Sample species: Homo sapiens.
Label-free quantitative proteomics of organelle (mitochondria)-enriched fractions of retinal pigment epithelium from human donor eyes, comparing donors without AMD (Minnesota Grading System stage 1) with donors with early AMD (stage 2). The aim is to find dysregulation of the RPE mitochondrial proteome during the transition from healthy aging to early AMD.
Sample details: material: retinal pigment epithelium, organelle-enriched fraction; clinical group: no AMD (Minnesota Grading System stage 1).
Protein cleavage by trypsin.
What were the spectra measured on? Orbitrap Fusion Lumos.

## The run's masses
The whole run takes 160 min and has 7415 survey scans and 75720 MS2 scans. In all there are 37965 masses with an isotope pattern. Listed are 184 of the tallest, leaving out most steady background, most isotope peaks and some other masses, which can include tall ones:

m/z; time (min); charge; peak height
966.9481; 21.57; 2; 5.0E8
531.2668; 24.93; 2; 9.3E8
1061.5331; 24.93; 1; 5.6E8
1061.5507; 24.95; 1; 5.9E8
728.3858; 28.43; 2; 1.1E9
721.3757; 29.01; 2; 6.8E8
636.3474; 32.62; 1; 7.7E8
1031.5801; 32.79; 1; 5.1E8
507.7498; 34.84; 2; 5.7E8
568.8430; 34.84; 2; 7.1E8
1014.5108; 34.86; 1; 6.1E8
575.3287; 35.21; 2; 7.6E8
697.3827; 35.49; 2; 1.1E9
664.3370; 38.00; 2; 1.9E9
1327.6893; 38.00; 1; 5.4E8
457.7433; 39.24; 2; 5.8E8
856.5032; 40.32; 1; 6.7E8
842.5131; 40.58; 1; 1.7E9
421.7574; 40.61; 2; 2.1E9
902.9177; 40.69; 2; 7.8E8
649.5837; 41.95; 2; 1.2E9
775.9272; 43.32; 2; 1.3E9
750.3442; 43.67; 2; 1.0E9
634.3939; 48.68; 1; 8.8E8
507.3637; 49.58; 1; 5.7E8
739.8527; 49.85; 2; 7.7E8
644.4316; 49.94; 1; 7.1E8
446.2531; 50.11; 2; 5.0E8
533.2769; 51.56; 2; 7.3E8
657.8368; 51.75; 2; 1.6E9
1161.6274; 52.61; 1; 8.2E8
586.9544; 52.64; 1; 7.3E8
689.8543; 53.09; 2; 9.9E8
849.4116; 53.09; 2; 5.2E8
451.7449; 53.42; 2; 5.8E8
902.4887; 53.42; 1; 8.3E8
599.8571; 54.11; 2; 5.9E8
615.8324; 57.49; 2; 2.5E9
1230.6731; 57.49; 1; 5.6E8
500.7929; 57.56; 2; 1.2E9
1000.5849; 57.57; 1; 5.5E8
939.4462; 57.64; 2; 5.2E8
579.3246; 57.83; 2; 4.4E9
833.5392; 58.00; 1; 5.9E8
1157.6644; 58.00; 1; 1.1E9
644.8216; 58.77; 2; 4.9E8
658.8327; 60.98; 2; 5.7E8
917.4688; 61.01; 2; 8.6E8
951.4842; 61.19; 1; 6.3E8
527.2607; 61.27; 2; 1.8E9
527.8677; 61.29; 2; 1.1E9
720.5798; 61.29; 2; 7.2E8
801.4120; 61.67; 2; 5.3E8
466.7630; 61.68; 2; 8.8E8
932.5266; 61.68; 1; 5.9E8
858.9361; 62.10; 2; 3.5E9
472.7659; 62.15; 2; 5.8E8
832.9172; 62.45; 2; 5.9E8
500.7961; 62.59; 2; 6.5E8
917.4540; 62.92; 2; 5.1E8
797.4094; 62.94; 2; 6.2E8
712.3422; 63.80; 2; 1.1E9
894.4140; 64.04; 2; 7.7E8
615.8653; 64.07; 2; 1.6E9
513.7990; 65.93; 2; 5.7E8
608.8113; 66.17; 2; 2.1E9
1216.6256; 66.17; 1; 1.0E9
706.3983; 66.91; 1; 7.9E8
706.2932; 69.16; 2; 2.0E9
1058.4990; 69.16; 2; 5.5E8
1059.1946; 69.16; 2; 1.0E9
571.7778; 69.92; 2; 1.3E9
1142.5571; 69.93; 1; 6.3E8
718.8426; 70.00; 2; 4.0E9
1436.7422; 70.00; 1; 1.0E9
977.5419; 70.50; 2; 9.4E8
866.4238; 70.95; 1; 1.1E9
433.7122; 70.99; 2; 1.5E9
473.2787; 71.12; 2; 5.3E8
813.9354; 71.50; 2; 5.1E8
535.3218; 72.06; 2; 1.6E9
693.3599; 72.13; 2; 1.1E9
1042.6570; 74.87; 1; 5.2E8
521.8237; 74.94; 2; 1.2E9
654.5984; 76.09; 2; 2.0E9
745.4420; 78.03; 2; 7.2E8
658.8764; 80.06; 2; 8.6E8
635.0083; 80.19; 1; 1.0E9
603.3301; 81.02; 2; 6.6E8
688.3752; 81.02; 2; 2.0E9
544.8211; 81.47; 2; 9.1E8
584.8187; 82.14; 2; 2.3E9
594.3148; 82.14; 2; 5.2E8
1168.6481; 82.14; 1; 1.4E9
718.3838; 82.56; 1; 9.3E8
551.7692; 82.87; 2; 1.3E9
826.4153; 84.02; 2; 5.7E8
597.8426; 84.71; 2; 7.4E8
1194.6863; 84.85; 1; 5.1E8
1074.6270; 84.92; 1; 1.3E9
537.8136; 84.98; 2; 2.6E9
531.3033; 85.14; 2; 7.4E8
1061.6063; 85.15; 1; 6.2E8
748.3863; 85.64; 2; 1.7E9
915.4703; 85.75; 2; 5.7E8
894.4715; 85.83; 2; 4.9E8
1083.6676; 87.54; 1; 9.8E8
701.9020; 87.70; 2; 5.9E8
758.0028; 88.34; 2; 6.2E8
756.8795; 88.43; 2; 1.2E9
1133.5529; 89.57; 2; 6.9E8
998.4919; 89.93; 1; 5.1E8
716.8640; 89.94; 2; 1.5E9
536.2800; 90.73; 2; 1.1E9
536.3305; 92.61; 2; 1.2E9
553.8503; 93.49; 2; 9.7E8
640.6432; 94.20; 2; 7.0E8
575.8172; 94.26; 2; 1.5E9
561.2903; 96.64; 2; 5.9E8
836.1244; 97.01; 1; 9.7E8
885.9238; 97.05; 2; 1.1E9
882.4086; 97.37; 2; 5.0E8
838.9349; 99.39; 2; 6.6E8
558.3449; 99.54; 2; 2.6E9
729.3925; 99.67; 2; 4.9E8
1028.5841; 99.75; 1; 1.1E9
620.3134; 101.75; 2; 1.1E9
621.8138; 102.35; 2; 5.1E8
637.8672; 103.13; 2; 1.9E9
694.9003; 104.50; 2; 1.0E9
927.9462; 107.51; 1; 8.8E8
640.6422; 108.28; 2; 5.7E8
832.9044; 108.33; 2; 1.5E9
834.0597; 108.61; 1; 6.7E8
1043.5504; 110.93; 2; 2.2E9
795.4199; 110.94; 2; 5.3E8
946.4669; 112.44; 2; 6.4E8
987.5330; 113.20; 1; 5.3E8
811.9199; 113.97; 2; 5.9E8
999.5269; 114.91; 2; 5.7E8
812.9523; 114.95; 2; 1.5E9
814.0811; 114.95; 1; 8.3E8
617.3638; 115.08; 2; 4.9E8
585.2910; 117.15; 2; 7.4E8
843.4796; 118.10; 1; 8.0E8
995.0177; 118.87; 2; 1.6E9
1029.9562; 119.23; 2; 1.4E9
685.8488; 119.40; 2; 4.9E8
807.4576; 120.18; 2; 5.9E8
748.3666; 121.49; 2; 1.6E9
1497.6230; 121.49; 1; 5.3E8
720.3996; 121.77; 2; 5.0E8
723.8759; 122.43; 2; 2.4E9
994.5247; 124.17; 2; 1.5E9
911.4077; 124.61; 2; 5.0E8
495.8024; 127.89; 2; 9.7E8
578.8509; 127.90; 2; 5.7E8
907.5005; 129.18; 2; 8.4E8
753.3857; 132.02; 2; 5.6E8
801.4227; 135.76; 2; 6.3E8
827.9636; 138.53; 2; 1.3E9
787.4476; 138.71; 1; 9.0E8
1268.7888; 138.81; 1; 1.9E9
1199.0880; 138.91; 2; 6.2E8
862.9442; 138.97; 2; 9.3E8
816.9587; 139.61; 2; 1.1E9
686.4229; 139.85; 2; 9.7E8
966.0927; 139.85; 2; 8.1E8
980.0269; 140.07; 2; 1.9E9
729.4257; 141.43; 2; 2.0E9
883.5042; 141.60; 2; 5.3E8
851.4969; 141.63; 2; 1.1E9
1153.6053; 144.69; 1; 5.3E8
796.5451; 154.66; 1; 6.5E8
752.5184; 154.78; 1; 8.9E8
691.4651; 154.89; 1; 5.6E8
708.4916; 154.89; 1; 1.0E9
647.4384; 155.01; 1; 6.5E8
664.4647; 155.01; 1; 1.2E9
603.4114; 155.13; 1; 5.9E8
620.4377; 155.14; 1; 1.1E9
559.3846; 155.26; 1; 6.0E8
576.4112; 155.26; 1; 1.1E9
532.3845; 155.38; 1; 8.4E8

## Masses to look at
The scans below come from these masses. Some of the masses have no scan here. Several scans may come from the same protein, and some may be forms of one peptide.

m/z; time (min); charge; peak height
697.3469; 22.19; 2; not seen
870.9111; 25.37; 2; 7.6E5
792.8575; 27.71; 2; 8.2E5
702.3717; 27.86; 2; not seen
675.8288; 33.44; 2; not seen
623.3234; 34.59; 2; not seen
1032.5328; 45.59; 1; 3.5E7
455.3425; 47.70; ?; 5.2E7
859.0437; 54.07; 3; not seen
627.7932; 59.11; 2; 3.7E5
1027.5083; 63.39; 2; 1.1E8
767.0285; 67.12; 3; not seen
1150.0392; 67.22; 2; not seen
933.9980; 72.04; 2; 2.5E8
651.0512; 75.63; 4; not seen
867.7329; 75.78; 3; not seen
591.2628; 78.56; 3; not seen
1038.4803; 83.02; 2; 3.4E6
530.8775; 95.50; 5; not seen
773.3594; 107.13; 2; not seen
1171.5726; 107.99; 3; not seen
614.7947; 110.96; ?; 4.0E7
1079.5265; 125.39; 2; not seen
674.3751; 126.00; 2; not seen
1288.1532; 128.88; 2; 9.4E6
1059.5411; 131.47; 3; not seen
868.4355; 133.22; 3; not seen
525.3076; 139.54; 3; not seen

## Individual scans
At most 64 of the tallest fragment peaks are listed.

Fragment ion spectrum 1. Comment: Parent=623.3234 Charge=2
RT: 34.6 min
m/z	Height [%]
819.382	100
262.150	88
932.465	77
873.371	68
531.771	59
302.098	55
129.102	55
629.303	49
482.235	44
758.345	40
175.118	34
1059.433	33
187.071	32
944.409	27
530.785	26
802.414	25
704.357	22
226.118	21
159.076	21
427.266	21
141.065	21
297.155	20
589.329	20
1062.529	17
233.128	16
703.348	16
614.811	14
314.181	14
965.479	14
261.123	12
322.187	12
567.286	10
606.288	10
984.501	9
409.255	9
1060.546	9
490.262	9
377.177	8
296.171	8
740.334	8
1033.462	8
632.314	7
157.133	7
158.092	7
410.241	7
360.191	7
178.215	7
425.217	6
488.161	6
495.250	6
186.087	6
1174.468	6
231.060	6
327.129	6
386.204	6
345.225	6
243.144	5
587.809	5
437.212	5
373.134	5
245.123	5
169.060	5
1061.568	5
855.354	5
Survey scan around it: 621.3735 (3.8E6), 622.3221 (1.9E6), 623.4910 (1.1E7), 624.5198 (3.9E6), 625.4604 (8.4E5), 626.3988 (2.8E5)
Best hit: ANKIDDVIDSR
Conf.: 99%
Source protein: Polypeptide N-acetylgalactosaminyltransferase 11 (GALNT11, Q8NCW6)
Peaks accounted for:
m/z 175.12: y1
m/z 262.15: y2
m/z 377.18: y3
m/z 490.26: y4
m/z 589.33: y5
m/z 704.36: y6
m/z 819.38: y7
m/z 932.47: y8
m/z 530.79: y9^2
m/z 587.81: y10^2
m/z 186.09: b2
m/z 314.18: b3
m/z 427.27: b4
m/z 984.50: b9
m/z 245.12: y2-NH3
m/z 169.06: b2-NH3
m/z 296.17: b3-H2O
m/z 297.16: b3-NH3
m/z 409.26: b4-H2O
m/z 410.24: b4-NH3
m/z 158.09: a2
m/z 614.81: prec-NH3^2
m/z 231.06: internal-DD
m/z 243.14: internal-NK
Probable second peptide in the scan: ADDADEFGYSR [z=2] - b2 187.07, b3 302.10, b4 373.13, y4 482.24, b5 488.16, y5 629.30, y6 758.35, y7 873.37, y8 944.41, y9 1059.43, y10 1174.47

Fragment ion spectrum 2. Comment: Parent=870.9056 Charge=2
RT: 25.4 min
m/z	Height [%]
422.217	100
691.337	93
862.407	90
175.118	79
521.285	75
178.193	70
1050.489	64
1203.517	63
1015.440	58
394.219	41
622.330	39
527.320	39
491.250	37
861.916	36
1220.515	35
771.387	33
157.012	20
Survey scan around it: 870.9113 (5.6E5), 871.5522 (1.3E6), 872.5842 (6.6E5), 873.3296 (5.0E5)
Best hit: GNLHVTSPEDAEC[+57.0215]RR
Conf.: 90%
Source protein: Sickle tail protein homolog (KIAA1217, Q5T5P2)
Peaks accounted for:
m/z 175.12: y1
m/z 491.25: y3
m/z 691.34: y5
m/z 1220.52: y10
m/z 422.22: b4
m/z 521.29: b5
m/z 622.33: b6
m/z 1050.49: b10
m/z 1015.44: y8-NH3
m/z 1203.52: y10-NH3
m/z 394.22: a4
m/z 861.92: prec-H2O^2
m/z 862.41: prec-NH3^2

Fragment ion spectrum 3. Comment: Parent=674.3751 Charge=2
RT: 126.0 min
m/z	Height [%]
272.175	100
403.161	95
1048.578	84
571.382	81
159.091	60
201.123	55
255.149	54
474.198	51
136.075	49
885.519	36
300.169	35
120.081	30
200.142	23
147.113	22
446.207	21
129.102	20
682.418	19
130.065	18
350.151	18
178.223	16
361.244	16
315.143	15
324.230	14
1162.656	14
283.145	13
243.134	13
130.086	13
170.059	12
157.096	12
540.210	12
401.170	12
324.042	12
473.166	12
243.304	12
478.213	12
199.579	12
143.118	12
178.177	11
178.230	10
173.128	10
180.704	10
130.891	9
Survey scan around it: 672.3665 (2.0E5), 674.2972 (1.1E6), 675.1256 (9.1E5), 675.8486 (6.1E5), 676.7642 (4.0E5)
Best hit: WLYWQPILTK
Conf.: 99%
Source protein: Tyrosine-protein phosphatase non-receptor type 2 (PTPN2, P17706)
Peaks accounted for:
m/z 147.11: y1
m/z 361.24: y3
m/z 571.38: y5
m/z 885.52: y7
m/z 1048.58: y8
m/z 300.17: b2
m/z 129.10: y1-H2O
m/z 130.09: y1-NH3
m/z 682.42: y6-NH3
m/z 272.18: a2
m/z 315.14: internal-WQ
m/z 324.23: internal-PIL
m/z 350.15: internal-YW
m/z 136.08: immonium Y
m/z 159.09: immonium W

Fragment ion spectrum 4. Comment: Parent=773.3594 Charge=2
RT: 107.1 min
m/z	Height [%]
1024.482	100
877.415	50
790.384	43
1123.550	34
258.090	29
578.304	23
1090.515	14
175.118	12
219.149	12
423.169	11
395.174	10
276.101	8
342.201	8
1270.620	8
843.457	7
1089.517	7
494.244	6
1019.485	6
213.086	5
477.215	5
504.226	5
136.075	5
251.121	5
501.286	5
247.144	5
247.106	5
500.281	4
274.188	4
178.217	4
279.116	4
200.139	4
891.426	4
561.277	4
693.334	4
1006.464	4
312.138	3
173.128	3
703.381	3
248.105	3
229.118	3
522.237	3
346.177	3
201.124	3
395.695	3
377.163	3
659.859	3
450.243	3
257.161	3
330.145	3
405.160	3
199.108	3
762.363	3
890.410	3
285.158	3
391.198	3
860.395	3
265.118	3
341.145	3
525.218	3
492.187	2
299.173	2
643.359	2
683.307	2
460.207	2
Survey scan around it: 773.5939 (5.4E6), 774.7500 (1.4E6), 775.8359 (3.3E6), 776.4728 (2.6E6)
Best hit: GSMFVFSPDQFQR
Conf.: 99%
Source protein: Protein-L-histidine N-pros-methyltransferase (METTL9, Q9H1A3)
Peaks accounted for:
m/z 175.12: y1
m/z 450.24: y3
m/z 578.30: y4
m/z 693.33: y5
m/z 790.38: y6
m/z 395.70: y6^2
m/z 877.42: y7
m/z 1024.48: y8
m/z 1123.55: y9
m/z 1270.62: y10
m/z 276.10: b3
m/z 423.17: b4
m/z 522.24: b5
m/z 561.28: y4-NH3
m/z 860.40: y7-NH3
m/z 1006.46: y8-H2O
m/z 258.09: b3-H2O
m/z 405.16: b4-H2O
m/z 504.23: b5-H2O
m/z 248.11: a3
m/z 395.17: a4
m/z 494.24: a5
m/z 213.09: internal-PD
m/z 219.15: internal-FV-CO
m/z 247.14: internal-FV
m/z 251.12: internal-MF-CO
m/z 279.12: internal-MF
m/z 341.15: internal-PDQ

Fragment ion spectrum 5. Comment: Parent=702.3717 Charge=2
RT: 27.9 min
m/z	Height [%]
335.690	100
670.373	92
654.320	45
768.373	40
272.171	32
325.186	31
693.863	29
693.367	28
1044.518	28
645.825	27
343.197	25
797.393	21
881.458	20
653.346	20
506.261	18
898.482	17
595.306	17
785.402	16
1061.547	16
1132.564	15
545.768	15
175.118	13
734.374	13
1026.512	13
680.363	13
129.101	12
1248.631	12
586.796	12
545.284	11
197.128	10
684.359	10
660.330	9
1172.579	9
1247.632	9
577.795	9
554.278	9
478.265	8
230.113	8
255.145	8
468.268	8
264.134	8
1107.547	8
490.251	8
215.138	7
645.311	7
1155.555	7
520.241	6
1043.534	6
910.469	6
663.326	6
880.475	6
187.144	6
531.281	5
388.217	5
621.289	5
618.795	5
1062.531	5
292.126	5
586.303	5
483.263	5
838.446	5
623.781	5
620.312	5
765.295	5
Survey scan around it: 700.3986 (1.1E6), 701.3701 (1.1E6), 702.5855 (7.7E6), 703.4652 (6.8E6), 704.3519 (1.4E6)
Best hit: LTQYIDGQGRPR
Conf.: 99%
Source protein: Calcium/calmodulin-dependent protein kinase type II subunit gamma (CAMK2G, Q13555) (or a close relative)
Peaks accounted for:
m/z 175.12: y1
m/z 272.17: y2
m/z 670.37: y6
m/z 335.69: y6^2
m/z 785.40: y7
m/z 898.48: y8
m/z 1061.55: y9
m/z 531.28: y9^2
m/z 595.31: y10^2
m/z 645.83: y11^2
m/z 215.14: b2
m/z 343.20: b3
m/z 506.26: b4
m/z 734.37: b6
m/z 1132.56: b10
m/z 255.15: y2-NH3
m/z 468.27: y4-NH3
m/z 653.35: y6-NH3
m/z 768.37: y7-NH3
m/z 880.48: y8-H2O
m/z 881.46: y8-NH3
m/z 1043.53: y9-H2O
m/z 1044.52: y9-NH3
m/z 1172.58: y10-NH3
m/z 586.30: y10-H2O^2
m/z 586.80: y10-NH3^2
m/z 197.13: b2-H2O
m/z 325.19: b3-H2O
m/z 187.14: a2
m/z 478.27: a4
m/z 693.37: prec-H2O^2
m/z 693.86: prec-NH3^2
m/z 230.11: internal-TQ
m/z 264.13: internal-QY-CO
m/z 292.13: internal-QY
m/z 520.24: internal-QYID

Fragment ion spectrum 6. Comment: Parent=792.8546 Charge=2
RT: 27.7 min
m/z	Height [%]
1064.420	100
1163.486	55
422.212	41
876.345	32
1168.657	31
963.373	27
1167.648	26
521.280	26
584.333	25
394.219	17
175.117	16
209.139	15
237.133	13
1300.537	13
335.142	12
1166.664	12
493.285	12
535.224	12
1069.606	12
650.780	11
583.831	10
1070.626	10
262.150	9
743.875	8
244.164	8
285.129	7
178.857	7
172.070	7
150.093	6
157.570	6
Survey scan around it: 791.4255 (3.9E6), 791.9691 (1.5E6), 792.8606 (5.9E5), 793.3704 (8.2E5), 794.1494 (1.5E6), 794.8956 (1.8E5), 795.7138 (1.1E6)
Compared with scan 2, the neutral mass is about 156.10 Da lighter. Shared peaks include that scan's b4, b5 and y1. Shifted by that mass: scan 2's y3 to 335.14 (y2 here), y5 to 535.22 (y4 here), y10 to 1064.42 (y9 here).
Best hit: GNLHVTSPEDAEC[+57.0215]R
Conf.: 99%
Source protein: Sickle tail protein homolog (KIAA1217, Q5T5P2)
Peaks accounted for:
m/z 175.12: y1
m/z 335.14: y2
m/z 535.22: y4
m/z 876.35: y7
m/z 963.37: y8
m/z 1064.42: y9
m/z 1163.49: y10
m/z 1300.54: y11
m/z 650.78: y11^2
m/z 172.07: b2
m/z 422.21: b4
m/z 521.28: b5
m/z 394.22: a4
m/z 493.29: a5
m/z 209.14: internal-HV-CO
m/z 237.13: internal-HV

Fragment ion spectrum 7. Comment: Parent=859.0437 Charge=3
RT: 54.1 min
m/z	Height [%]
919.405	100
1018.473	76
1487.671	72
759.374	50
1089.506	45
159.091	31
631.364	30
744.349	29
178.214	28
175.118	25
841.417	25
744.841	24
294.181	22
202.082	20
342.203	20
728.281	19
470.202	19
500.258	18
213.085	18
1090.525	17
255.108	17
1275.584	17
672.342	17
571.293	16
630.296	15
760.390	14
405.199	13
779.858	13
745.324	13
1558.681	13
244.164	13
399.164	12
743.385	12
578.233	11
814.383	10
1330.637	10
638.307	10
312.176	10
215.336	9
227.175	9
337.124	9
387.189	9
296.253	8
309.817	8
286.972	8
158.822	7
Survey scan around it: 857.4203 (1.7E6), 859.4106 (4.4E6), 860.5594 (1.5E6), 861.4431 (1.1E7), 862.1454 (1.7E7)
Best hit: SNSDNNLNASAPDWAVC[+57.0215]STATSHR
Conf.: 99%
Source protein: SH3 and multiple ankyrin repeat domains protein 2 (SHANK2, Q9UPX8)
Peaks accounted for:
m/z 175.12: y1
m/z 312.18: y2
m/z 500.26: y4
m/z 571.29: y5
m/z 672.34: y6
m/z 759.37: y7
m/z 919.41: y8
m/z 1018.47: y9
m/z 1089.51: y10
m/z 1275.58: y11
m/z 638.31: y11^2
m/z 1487.67: y13
m/z 744.35: y13^2
m/z 779.86: y14^2
m/z 202.08: b2
m/z 728.28: b7-NH3
m/z 213.09: internal-PD
m/z 399.16: internal-PDW
m/z 470.20: internal-APDW
m/z 159.09: immonium W

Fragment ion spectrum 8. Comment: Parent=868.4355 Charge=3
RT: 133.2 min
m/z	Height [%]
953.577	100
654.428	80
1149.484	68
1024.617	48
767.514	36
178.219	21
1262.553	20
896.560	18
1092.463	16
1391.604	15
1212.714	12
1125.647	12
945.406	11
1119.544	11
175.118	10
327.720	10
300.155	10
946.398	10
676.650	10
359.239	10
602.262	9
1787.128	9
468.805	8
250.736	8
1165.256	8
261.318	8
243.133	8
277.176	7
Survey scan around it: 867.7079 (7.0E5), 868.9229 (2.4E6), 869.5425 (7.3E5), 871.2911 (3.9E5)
Best hit: TFSHELS[+27.9949]DFGLESTAGEIPVVAIR
Conf.: 65%
Other candidates: TFS[+27.9949]HELSDFGLESTAGEIPVVAIR (10%); [+27.9949]-TFSHELSDFGLESTAGEIPVVAIR (5%)
Localization is not certain.
Source protein: Protein disulfide-isomerase A3 (PDIA3, P30101), if the peptide is right
Peaks accounted for under the best match:
m/z 175.12: y1
m/z 359.24: y3
m/z 654.43: y6
m/z 327.72: y6^2
m/z 767.51: y7
m/z 896.56: y8
m/z 953.58: y9
m/z 1024.62: y10
m/z 1125.65: y11
m/z 1212.71: y12
m/z 602.26: b5
m/z 945.41: b8
m/z 1092.46: b9
m/z 1149.48: b10
m/z 1262.55: b11
m/z 1391.60: b12
m/z 243.13: internal-EL
m/z 300.16: internal-GLE

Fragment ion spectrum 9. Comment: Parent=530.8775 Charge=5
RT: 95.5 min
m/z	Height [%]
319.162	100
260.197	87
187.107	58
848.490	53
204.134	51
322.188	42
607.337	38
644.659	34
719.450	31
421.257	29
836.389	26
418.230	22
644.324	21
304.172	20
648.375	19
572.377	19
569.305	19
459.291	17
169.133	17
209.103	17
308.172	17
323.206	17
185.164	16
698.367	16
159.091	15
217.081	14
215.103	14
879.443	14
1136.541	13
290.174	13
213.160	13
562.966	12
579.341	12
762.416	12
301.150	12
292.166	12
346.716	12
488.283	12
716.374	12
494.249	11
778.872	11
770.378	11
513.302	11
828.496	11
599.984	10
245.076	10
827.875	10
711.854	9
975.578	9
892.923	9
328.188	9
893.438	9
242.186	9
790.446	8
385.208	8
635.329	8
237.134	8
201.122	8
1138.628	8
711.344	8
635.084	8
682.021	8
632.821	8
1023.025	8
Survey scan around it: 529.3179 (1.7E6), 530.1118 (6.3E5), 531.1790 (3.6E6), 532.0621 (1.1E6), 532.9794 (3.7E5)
Best hit: LAHVWLDEYKEQYFSLRPDLK
Conf.: 99%
Source protein: Polypeptide N-acetylgalactosaminyltransferase 11 (GALNT11, Q8NCW6)
Peaks accounted for:
m/z 260.20: y2
m/z 828.50: y7
m/z 488.28: y8^2
m/z 1138.63: y9
m/z 698.37: y11^2
m/z 762.42: y12^2
m/z 562.97: y13^3
m/z 644.32: y15^3
m/z 682.02: y16^3
m/z 322.19: b3
m/z 421.26: b4
m/z 607.34: b5
m/z 304.17: b5^2
m/z 418.23: b7^2
m/z 242.19: y2-H2O
m/z 579.34: a5
m/z 308.17: internal-AHV
m/z 494.25: internal-AHVW
m/z 159.09: immonium W
m/z 644.66: y15^3 iso1

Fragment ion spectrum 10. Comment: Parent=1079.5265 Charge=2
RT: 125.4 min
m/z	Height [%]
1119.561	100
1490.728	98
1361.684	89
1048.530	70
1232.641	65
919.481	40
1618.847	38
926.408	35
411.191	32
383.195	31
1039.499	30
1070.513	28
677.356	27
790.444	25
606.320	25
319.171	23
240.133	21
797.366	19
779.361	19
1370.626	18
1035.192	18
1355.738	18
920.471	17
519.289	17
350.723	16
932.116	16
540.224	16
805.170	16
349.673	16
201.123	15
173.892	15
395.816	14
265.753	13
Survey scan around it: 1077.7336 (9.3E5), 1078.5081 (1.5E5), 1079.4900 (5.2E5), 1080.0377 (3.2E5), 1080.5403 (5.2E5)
Best hit: [-17.0265]-QADLEKEELAEELASSLSGR
Conf.: 99%
Source protein: Myosin-11 (MYH11, P35749)
Peaks accounted for:
m/z 319.17: y3
m/z 519.29: y5
m/z 606.32: y6
m/z 677.36: y7
m/z 790.44: y8
m/z 919.48: y9
m/z 1048.53: y10
m/z 1119.56: y11
m/z 1232.64: y12
m/z 1361.68: y13
m/z 1490.73: y14
m/z 1618.85: y15
m/z 411.19: b4
m/z 540.22: b5
m/z 797.37: b7
m/z 926.41: b8
m/z 1039.50: b9
m/z 779.36: b7-H2O
m/z 383.20: a4
m/z 1070.51: prec-H2O^2
m/z 201.12: internal-SL

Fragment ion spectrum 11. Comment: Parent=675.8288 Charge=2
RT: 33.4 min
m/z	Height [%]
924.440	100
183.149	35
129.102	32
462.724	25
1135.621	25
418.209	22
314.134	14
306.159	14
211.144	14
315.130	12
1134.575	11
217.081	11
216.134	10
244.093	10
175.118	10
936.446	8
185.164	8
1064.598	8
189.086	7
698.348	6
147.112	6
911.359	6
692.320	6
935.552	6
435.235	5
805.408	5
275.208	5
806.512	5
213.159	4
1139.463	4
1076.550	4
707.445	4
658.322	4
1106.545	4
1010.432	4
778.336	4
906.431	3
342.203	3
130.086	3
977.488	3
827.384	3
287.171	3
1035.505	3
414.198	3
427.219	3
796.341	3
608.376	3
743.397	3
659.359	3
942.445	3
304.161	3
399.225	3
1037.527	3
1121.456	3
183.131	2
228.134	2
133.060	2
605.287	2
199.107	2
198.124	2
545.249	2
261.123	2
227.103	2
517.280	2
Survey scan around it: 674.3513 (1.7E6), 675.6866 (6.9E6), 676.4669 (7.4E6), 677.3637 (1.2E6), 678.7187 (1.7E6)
Best hit: SEPIPESND[-18.0106]GPVK
Conf.: 70%
Other candidates: SEPIPES[-18.0106]NDGPVK (20%)
Localization is not certain.
Source protein: Protein disulfide-isomerase A3 (PDIA3, P30101)
Peaks accounted for under the best match:
m/z 147.11: y1
m/z 306.16: y6^2
m/z 698.35: y7
m/z 827.38: y8
m/z 414.20: y8^2
m/z 924.44: y9
m/z 462.72: y9^2
m/z 1037.53: y10
m/z 1134.58: y11
m/z 217.08: b2
m/z 314.13: b3
m/z 427.22: b4
m/z 129.10: y1-H2O
m/z 130.09: y1-NH3
m/z 906.43: y9-H2O
m/z 189.09: a2
m/z 399.23: a4

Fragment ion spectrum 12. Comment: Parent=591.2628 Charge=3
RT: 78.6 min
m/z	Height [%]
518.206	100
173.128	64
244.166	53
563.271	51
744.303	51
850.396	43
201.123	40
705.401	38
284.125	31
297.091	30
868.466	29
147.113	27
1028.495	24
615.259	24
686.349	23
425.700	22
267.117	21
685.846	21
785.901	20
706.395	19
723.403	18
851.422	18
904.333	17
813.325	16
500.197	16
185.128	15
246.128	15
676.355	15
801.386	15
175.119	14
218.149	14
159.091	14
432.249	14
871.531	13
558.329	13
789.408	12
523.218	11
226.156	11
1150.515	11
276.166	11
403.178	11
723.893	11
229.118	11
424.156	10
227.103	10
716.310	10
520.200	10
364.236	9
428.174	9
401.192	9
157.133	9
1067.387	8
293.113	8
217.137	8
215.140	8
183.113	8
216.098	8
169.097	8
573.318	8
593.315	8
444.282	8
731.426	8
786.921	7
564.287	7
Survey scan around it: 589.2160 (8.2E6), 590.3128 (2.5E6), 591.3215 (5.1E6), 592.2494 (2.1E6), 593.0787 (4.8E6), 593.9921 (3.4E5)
Best hit: RMDDPEC[+57.0215]YFNSLPK
Conf.: 99%
Source protein: Kynurenine--oxoglutarate transaminase 3 (KYAT3, Q6YP21)
Peaks accounted for:
m/z 147.11: y1
m/z 244.17: y2
m/z 444.28: y4
m/z 558.33: y5
m/z 705.40: y6
m/z 868.47: y7
m/z 1028.50: y8
m/z 403.18: b3
m/z 518.21: b4
m/z 615.26: b5
m/z 744.30: b6
m/z 904.33: b7
m/z 1067.39: b8
m/z 226.16: y2-H2O
m/z 851.42: y7-NH3
m/z 500.20: b4-H2O
m/z 716.31: a6

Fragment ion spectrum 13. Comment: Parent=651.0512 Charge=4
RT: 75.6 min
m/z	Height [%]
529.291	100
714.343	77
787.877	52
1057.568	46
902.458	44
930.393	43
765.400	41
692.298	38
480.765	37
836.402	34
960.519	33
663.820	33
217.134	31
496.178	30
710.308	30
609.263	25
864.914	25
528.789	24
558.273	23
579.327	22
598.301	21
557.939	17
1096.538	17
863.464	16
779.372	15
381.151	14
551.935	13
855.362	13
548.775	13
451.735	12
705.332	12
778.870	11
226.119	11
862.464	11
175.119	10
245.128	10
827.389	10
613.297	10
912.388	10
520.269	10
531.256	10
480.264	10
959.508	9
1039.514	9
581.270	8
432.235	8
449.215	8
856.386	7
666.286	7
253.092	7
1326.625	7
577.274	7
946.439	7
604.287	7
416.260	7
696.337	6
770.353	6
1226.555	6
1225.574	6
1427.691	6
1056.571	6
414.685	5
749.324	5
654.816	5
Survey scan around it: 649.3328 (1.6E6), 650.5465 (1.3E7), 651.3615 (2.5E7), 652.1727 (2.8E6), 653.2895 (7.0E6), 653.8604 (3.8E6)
Best hit: DQHDLTYGPFTTEGHHWYQLR
Conf.: 99%
Source protein: Sterol 26-hydroxylase, mitochondrial (CYP27A1, Q02318)
Peaks accounted for:
m/z 175.12: y1
m/z 416.26: y3
m/z 579.33: y4
m/z 765.40: y5
m/z 902.46: y6
m/z 451.74: y6^2
m/z 1039.51: y7
m/z 520.27: y7^2
m/z 1096.54: y8
m/z 548.78: y8^2
m/z 1225.57: y9
m/z 613.30: y9^2
m/z 1326.63: y10
m/z 663.82: y10^2
m/z 1427.69: y11
m/z 714.34: y11^2
m/z 787.88: y12^2
m/z 836.40: y13^2
m/z 557.94: y13^3
m/z 864.91: y14^2
m/z 946.44: y15^2
m/z 381.15: b3
m/z 496.18: b4
m/z 609.26: b5
m/z 710.31: b6
m/z 930.39: b8
m/z 604.29: y9-H2O^2
m/z 654.82: y10-H2O^2
m/z 705.33: y11-H2O^2
m/z 778.87: y12-H2O^2
m/z 779.37: y12-NH3^2
m/z 827.39: y13-H2O^2
m/z 692.30: b6-H2O
m/z 855.36: b7-H2O
m/z 912.39: b8-H2O
m/z 581.27: a5
m/z 217.13: internal-PF-CO
m/z 245.13: internal-PF
m/z 253.09: internal-HD
m/z 558.27: y13^3 iso1

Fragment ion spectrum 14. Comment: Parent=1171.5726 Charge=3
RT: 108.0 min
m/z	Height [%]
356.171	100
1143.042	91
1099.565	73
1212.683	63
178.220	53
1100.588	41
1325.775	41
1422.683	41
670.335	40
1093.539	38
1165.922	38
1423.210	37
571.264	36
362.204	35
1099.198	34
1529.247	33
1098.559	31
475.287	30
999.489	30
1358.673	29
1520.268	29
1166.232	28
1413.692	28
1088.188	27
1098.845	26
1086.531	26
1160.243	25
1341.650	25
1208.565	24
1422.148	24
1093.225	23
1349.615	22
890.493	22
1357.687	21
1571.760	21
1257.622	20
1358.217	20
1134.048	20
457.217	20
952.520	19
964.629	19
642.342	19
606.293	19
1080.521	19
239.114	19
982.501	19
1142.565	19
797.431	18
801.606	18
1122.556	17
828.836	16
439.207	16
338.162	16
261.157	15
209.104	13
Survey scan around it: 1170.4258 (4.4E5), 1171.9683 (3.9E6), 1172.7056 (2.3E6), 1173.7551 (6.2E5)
Best hit: FAHTNVESLVNEYDDN[-17.0265]GEGIILFRPSHLTNK
Conf.: 35%
Source protein: Protein disulfide-isomerase A3 (PDIA3, P30101), if the peptide is right
Peaks accounted for:
m/z 261.16: y2
m/z 362.20: y3
m/z 475.29: y4
m/z 952.52: y8
m/z 1212.68: y10
m/z 1325.78: y11
m/z 1086.53: y19^2
m/z 1257.62: y22^2
m/z 1357.69: y24^2
m/z 1122.56: y30^3
m/z 356.17: b3
m/z 457.22: b4
m/z 571.26: b5
m/z 670.34: b6
m/z 999.49: b9
m/z 1098.56: b10
m/z 1341.65: b12
m/z 1142.57: y20-NH3^2
m/z 1413.69: y25-NH3^2
m/z 1520.27: y27-NH3^2
m/z 338.16: b3-H2O
m/z 439.21: b4-H2O
m/z 1165.92: prec-NH3^3
m/z 209.10: internal-AH
m/z 239.11: internal-HT

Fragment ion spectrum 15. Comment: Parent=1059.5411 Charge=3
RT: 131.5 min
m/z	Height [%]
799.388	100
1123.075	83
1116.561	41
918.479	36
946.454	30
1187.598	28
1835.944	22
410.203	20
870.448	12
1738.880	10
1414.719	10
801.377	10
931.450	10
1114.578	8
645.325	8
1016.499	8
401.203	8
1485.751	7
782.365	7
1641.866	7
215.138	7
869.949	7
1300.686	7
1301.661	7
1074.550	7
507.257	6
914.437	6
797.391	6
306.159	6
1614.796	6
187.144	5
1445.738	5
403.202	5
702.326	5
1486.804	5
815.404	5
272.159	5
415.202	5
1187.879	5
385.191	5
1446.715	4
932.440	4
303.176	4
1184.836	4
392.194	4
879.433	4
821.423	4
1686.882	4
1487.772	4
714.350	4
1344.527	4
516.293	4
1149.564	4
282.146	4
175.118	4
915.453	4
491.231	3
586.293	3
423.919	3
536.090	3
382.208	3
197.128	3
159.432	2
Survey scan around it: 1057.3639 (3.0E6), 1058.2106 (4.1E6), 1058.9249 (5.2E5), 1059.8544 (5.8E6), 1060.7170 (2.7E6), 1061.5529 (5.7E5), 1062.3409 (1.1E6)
Best hit: MLSALESTVPPSQPPPVGTSAIHMSLLEMR
Conf.: 90%
Source protein: Sickle tail protein homolog (KIAA1217, Q5T5P2)
Peaks accounted for:
m/z 175.12: y1
m/z 306.16: y2
m/z 879.43: y7
m/z 1016.50: y8
m/z 1445.74: y13
m/z 1641.87: y15
m/z 821.42: y15^2
m/z 1738.88: y16
m/z 869.95: y16^2
m/z 1835.94: y17
m/z 918.48: y17^2
m/z 1074.55: y20^2
m/z 1123.08: y21^2
m/z 403.20: b4
m/z 516.29: b5
m/z 645.33: b6
m/z 1114.58: y21-NH3^2
m/z 1414.72: y27-NH3^2
m/z 385.19: b4-H2O
m/z 714.35: b7-H2O
m/z 815.40: b8-H2O
m/z 1614.80: b16-H2O
m/z 272.16: internal-LSA
m/z 282.15: internal-PPS
m/z 401.20: internal-SALE
m/z 410.20: internal-PPSQ
m/z 507.26: internal-PPSQP
m/z 870.45: y16^2 iso1

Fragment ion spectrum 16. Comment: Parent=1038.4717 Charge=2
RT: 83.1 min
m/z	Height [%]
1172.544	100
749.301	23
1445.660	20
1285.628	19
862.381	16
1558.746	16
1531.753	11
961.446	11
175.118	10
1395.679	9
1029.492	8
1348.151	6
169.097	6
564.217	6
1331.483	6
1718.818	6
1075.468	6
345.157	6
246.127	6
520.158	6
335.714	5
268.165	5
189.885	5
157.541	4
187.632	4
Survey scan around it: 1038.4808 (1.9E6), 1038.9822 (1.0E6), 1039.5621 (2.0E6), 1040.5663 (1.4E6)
Best hit: ATGQC[+57.0215]LC[+57.0215]LPNVIGQNC[+57.0215]DR
Conf.: 99%
Source protein: Laminin subunit beta-1 (LAMB1, P07942)
Peaks accounted for:
m/z 175.12: y1
m/z 564.22: y4
m/z 749.30: y6
m/z 862.38: y7
m/z 961.45: y8
m/z 1172.54: y10
m/z 1285.63: y11
m/z 1445.66: y12
m/z 1558.75: y13

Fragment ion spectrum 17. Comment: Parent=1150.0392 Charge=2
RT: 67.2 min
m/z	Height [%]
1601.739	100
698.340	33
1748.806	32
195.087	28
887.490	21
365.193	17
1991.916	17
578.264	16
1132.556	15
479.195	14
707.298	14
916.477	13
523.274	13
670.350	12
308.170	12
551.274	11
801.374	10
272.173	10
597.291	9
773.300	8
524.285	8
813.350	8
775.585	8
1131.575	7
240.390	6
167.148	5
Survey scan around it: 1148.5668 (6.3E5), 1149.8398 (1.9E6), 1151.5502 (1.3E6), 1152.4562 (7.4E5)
Best hit: GHIGWFPAEC[+57.0215]VEEVQC[+57.0215]KPR
Conf.: 90%
Source protein: SH3 and multiple ankyrin repeat domains protein 2 (SHANK2, Q9UPX8)
Peaks accounted for:
m/z 272.17: y2
m/z 916.48: y7
m/z 1601.74: y13
m/z 801.37: y13^2
m/z 1748.81: y14
m/z 1991.92: y16
m/z 195.09: b2
m/z 308.17: b3
m/z 365.19: b4
m/z 551.27: b5
m/z 698.34: b6
m/z 578.26: b10^2
m/z 523.27: a5
m/z 670.35: a6

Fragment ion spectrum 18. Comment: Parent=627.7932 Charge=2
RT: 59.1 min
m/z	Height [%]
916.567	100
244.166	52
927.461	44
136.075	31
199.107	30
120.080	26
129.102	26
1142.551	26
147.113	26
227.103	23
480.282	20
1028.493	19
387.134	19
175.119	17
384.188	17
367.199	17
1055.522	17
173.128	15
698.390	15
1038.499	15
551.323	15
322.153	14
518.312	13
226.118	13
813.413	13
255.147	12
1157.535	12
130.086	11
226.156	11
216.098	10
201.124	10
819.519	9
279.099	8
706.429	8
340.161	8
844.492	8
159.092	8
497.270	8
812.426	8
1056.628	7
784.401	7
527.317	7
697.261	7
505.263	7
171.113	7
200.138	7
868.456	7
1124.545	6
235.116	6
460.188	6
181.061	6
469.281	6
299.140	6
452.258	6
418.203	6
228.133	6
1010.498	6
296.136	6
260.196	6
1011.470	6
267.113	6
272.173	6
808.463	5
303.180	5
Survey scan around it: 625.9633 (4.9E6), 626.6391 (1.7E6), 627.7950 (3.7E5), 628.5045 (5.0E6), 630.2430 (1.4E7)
Relative to scan 12, the neutral mass is about 517.19 Da lighter. Shared peaks include scan 12's y1, y2, y7 and y8. Moved by the same mass: that scan's b6 to 227.10 (b2 here), b7 to 387.13 (b3 here).
Best hit: PEC[+57.0215]YFNSLPK
Conf.: 99%
Source protein: Kynurenine--oxoglutarate transaminase 3 (KYAT3, Q6YP21)
Peaks accounted for:
m/z 147.11: y1
m/z 244.17: y2
m/z 868.46: y7
m/z 1028.49: y8
m/z 1157.54: y9
m/z 227.10: b2
m/z 387.13: b3
m/z 697.26: b5
m/z 129.10: y1-H2O
m/z 130.09: y1-NH3
m/z 226.16: y2-H2O
m/z 1011.47: y8-NH3
m/z 199.11: a2
m/z 120.08: immonium F
m/z 136.08: immonium Y

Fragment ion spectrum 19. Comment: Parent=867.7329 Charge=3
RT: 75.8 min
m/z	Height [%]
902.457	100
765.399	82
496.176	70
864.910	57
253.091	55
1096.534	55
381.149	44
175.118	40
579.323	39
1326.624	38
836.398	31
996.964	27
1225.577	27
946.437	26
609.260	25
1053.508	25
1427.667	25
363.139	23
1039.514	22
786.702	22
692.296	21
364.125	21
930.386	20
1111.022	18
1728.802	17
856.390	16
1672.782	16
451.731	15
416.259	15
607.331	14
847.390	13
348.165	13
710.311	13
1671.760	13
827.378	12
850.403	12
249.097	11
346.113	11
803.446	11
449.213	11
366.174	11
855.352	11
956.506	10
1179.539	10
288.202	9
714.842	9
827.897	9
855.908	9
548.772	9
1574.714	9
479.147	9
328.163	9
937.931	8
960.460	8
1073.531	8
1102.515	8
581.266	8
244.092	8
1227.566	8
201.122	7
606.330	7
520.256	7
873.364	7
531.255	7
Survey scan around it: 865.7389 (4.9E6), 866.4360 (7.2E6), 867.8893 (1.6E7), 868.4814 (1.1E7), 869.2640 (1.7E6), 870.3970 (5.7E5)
Same neutral mass as scan 13, at another charge and at about the same time. Shared peaks include scan 13's y8, y8^2, y9, y10, y11, y13^2, y14^2 and y15^2.
Best hit: DQHDLTYGPFTTEGHHWYQLR
Conf.: 99%
Source protein: Sterol 26-hydroxylase, mitochondrial (CYP27A1, Q02318)
Peaks accounted for:
m/z 175.12: y1
m/z 288.20: y2
m/z 416.26: y3
m/z 579.32: y4
m/z 765.40: y5
m/z 902.46: y6
m/z 451.73: y6^2
m/z 1039.51: y7
m/z 520.26: y7^2
m/z 1096.53: y8
m/z 548.77: y8^2
m/z 1225.58: y9
m/z 1326.62: y10
m/z 1427.67: y11
m/z 836.40: y13^2
m/z 1728.80: y14
m/z 864.91: y14^2
m/z 946.44: y15^2
m/z 996.96: y16^2
m/z 1053.51: y17^2
m/z 1111.02: y18^2
m/z 1179.54: y19^2
m/z 786.70: y19^3
m/z 244.09: b2
m/z 381.15: b3
m/z 496.18: b4
m/z 609.26: b5
m/z 710.31: b6
m/z 873.36: b7
m/z 930.39: b8
m/z 855.91: y14-H2O^2
m/z 856.39: y14-NH3^2
m/z 937.93: y15-NH3^2
m/z 1102.52: y18-NH3^2
m/z 363.14: b3-H2O
m/z 364.13: b3-NH3
m/z 479.15: b4-NH3
m/z 692.30: b6-H2O
m/z 855.35: b7-H2O
m/z 581.27: a5
m/z 253.09: internal-HD
m/z 366.17: internal-HDL

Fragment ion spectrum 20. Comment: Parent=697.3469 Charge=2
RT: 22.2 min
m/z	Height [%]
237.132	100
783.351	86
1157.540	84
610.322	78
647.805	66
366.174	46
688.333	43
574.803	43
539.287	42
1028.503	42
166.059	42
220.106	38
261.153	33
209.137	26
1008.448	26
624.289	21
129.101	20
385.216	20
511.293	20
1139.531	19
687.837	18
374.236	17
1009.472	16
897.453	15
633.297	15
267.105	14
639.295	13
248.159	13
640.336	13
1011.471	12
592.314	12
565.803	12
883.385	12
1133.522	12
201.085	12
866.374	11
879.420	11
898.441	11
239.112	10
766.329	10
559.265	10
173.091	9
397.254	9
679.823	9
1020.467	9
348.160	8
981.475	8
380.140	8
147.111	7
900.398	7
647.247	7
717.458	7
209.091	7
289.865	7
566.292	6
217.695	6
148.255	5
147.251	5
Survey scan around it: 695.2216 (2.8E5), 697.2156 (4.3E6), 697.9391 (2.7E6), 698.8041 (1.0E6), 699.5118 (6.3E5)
Best hit: VHEMEKEHLNK
Conf.: 99%
Source protein: Kinesin-1 heavy chain (KIF5B, P33176)
Peaks accounted for:
m/z 147.11: y1
m/z 261.15: y2
m/z 374.24: y3
m/z 511.29: y4
m/z 640.34: y5
m/z 1028.50: y8
m/z 1157.54: y9
m/z 647.81: y10^2
m/z 237.13: b2
m/z 366.17: b3
m/z 883.39: b7
m/z 1133.52: b9
m/z 624.29: b10^2
m/z 129.10: y1-H2O
m/z 1011.47: y8-NH3
m/z 1139.53: y9-H2O
m/z 639.30: y10-NH3^2
m/z 348.16: b3-H2O
m/z 866.37: b7-NH3
m/z 209.14: a2
m/z 688.33: prec-H2O^2
m/z 239.11: internal-HE-CO
m/z 267.11: internal-HE

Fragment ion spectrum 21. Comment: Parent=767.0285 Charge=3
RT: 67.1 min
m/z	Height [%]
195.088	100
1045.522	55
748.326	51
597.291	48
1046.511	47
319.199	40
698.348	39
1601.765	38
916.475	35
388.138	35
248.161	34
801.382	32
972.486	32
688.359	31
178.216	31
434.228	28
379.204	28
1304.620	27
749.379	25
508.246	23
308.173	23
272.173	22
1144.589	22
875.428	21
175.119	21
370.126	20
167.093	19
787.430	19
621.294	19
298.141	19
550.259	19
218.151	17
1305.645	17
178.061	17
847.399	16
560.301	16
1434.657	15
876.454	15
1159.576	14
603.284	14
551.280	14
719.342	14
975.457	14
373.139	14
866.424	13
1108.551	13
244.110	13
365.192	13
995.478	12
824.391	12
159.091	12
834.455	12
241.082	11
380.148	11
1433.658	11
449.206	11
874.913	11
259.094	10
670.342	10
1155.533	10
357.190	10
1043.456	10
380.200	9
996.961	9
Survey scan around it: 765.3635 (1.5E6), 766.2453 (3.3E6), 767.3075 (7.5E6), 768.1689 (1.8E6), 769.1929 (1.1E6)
Same neutral mass as scan 17, in a different charge state and at about the same time. Recurring here: scan 17's b3, b4, b5, b6, y2, y7, y13 and y13^2.
Best hit: GHIGWFPAEC[+57.0215]VEEVQC[+57.0215]KPR
Conf.: 99%
Source protein: SH3 and multiple ankyrin repeat domains protein 2 (SHANK2, Q9UPX8)
Peaks accounted for:
m/z 175.12: y1
m/z 272.17: y2
m/z 560.30: y4
m/z 688.36: y5
m/z 787.43: y6
m/z 916.48: y7
m/z 1045.52: y8
m/z 1144.59: y9
m/z 1304.62: y10
m/z 1433.66: y11
m/z 1601.77: y13
m/z 801.38: y13^2
m/z 874.91: y14^2
m/z 195.09: b2
m/z 308.17: b3
m/z 365.19: b4
m/z 551.28: b5
m/z 698.35: b6
m/z 866.42: b8
m/z 995.48: b9
m/z 167.09: a2
m/z 241.08: internal-EE-H2O
m/z 244.11: internal-GW
m/z 259.09: internal-EE
m/z 298.14: internal-PAE
m/z 159.09: immonium W
m/z 1434.66: y11 iso1

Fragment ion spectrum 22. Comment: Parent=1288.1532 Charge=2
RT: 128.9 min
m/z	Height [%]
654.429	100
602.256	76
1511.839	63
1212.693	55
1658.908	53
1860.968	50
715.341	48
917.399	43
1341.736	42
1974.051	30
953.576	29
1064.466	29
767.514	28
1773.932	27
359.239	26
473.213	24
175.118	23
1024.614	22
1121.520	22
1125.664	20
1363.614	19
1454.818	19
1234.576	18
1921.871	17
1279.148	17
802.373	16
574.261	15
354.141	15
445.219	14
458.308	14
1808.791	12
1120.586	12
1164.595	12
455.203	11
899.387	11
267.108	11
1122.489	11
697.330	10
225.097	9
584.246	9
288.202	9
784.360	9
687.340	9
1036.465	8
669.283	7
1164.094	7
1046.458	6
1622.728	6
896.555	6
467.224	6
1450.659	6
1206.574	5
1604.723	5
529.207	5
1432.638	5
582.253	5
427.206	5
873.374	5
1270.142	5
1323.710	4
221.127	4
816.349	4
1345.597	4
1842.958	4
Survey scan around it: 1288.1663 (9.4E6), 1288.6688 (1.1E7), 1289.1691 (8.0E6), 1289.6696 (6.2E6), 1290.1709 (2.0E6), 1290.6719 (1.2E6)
Best hit: TFSHELSDFGLESTAGEIPVVAIR
Conf.: 99%
Source protein: Protein disulfide-isomerase A3 (PDIA3, P30101)
Peaks accounted for:
m/z 175.12: y1
m/z 288.20: y2
m/z 359.24: y3
m/z 458.31: y4
m/z 654.43: y6
m/z 767.51: y7
m/z 896.56: y8
m/z 953.58: y9
m/z 1024.61: y10
m/z 1125.66: y11
m/z 1212.69: y12
m/z 1341.74: y13
m/z 1454.82: y14
m/z 1511.84: y15
m/z 1658.91: y16
m/z 1773.93: y17
m/z 1860.97: y18
m/z 1974.05: y19
m/z 1120.59: y21^2
m/z 1164.09: y22^2
m/z 473.21: b4
m/z 602.26: b5
m/z 715.34: b6
m/z 802.37: b7
m/z 917.40: b8
m/z 1064.47: b9
m/z 1234.58: b11
m/z 1363.61: b12
m/z 1450.66: b13
m/z 1622.73: b15
m/z 1808.79: b17
m/z 1921.87: b18
m/z 1842.96: y18-H2O
m/z 455.20: b4-H2O
m/z 584.25: b5-H2O
m/z 697.33: b6-H2O
m/z 784.36: b7-H2O
m/z 899.39: b8-H2O
m/z 1046.46: b9-H2O
m/z 1345.60: b12-H2O
m/z 1432.64: b13-H2O
m/z 1604.72: b15-H2O
m/z 221.13: a2
m/z 445.22: a4
m/z 574.26: a5
m/z 687.34: a6
m/z 1206.57: a11
m/z 1279.15: prec-H2O^2
m/z 225.10: internal-SH
m/z 267.11: internal-HE
m/z 354.14: internal-SHE
m/z 467.22: internal-SHEL
m/z 1164.60: y22^2 iso1

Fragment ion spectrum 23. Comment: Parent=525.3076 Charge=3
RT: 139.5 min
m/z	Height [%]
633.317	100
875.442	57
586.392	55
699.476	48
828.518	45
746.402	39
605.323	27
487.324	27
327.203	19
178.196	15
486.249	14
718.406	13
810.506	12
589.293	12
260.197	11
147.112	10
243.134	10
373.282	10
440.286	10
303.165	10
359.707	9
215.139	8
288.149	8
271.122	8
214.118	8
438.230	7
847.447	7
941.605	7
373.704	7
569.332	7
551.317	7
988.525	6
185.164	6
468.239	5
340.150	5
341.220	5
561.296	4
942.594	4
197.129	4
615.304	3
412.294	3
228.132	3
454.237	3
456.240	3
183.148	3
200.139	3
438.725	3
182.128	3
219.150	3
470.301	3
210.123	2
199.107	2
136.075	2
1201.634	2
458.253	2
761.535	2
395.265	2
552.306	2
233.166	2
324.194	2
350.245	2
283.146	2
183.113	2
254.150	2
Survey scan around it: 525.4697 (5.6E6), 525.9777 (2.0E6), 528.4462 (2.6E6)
Best hit: MRPTFLEIVNLLK
Conf.: 99%
Source protein: Insulin receptor (INSR, P06213)
Peaks accounted for:
m/z 147.11: y1
m/z 260.20: y2
m/z 373.28: y3
m/z 487.32: y4
m/z 586.39: y5
m/z 699.48: y6
m/z 350.25: y6^2
m/z 828.52: y7
m/z 941.61: y8
m/z 288.15: b2
m/z 486.25: b4
m/z 633.32: b5
m/z 746.40: b6
m/z 373.70: b6^2
m/z 875.44: b7
m/z 438.23: b7^2
m/z 988.53: b8
m/z 1201.63: b10
m/z 470.30: y4-NH3
m/z 810.51: y7-H2O
m/z 271.12: b2-NH3
m/z 468.24: b4-H2O
m/z 615.30: b5-H2O
m/z 458.25: a4
m/z 605.32: a5
m/z 718.41: a6
m/z 847.45: a7
m/z 199.11: internal-PT
m/z 200.14: internal-NL-CO
m/z 214.12: internal-VN
m/z 215.14: internal-LE-CO
m/z 228.13: internal-NL
m/z 243.13: internal-LE
m/z 327.20: internal-IVN
m/z 341.22: internal-NLL
m/z 440.29: internal-IVNL

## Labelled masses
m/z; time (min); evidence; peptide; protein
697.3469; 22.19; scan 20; VHEMEKEHLNK; KIF5B
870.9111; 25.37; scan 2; GNLHVTSPEDAEC[+57.0215]RR; KIAA1217
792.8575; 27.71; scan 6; GNLHVTSPEDAEC[+57.0215]R; KIAA1217
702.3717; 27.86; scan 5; LTQYIDGQGRPR; CAMK2G (or a close relative)
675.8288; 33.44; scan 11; SEPIPESND[-18.0106]GPVK (site uncertain); PDIA3
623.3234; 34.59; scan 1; ANKIDDVIDSR; GALNT11
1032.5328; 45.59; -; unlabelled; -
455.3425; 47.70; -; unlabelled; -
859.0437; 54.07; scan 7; SNSDNNLNASAPDWAVC[+57.0215]STATSHR; SHANK2
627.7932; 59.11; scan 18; PEC[+57.0215]YFNSLPK; KYAT3
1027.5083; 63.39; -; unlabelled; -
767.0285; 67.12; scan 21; GHIGWFPAEC[+57.0215]VEEVQC[+57.0215]KPR; SHANK2
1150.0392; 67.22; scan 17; GHIGWFPAEC[+57.0215]VEEVQC[+57.0215]KPR; SHANK2
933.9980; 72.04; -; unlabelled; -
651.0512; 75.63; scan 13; DQHDLTYGPFTTEGHHWYQLR; CYP27A1
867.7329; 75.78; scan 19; DQHDLTYGPFTTEGHHWYQLR; CYP27A1
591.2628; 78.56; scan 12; RMDDPEC[+57.0215]YFNSLPK; KYAT3
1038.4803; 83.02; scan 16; ATGQC[+57.0215]LC[+57.0215]LPNVIGQNC[+57.0215]DR; LAMB1
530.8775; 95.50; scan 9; LAHVWLDEYKEQYFSLRPDLK; GALNT11
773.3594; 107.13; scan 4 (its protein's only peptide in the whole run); GSMFVFSPDQFQR; METTL9 (rests on one peptide)
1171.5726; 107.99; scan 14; FAHTNVESLVNEYDDN[-17.0265]GEGIILFRPSHLTNK (only a guess); PDIA3, if the peptide is right
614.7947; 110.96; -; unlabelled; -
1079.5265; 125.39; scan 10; [-17.0265]-QADLEKEELAEELASSLSGR; MYH11
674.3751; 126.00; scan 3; WLYWQPILTK; PTPN2
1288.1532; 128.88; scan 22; TFSHELSDFGLESTAGEIPVVAIR; PDIA3
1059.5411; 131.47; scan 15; MLSALESTVPPSQPPPVGTSAIHMSLLEMR; KIAA1217
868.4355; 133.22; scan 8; TFSHELS[+27.9949]DFGLESTAGEIPVVAIR (uncertain); PDIA3, if the peptide is right
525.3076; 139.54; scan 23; MRPTFLEIVNLLK; INSR

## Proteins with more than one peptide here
- Scans 1 and 9: 2 peptides of Polypeptide N-acetylgalactosaminyltransferase 11 (GALNT11, Q8NCW6). These scans cover residues 73-83 and 402-422 of its 608 residues.
- Scans 2, 6 and 15: 3 peptides of Sickle tail protein homolog (KIAA1217, Q5T5P2). These scans cover residues 28-42 and 621-650 of its 1943 residues.
- Scans 7, 17 and 21: 2 peptides of SH3 and multiple ankyrin repeat domains protein 2 (SHANK2, Q9UPX8). These scans cover residues 420-443 and 570-588 of its 1849 residues.
- Scans 11 and 22: 2 peptides of Protein disulfide-isomerase A3 (PDIA3, P30101). These scans cover residues 306-329 and 367-379 of its 505 residues. Scans 8 and 14 may belong here too.
- Scans 12 and 18: 2 peptides of Kynurenine--oxoglutarate transaminase 3 (KYAT3, Q6YP21). These scans cover residues 331-344 of its 454 residues.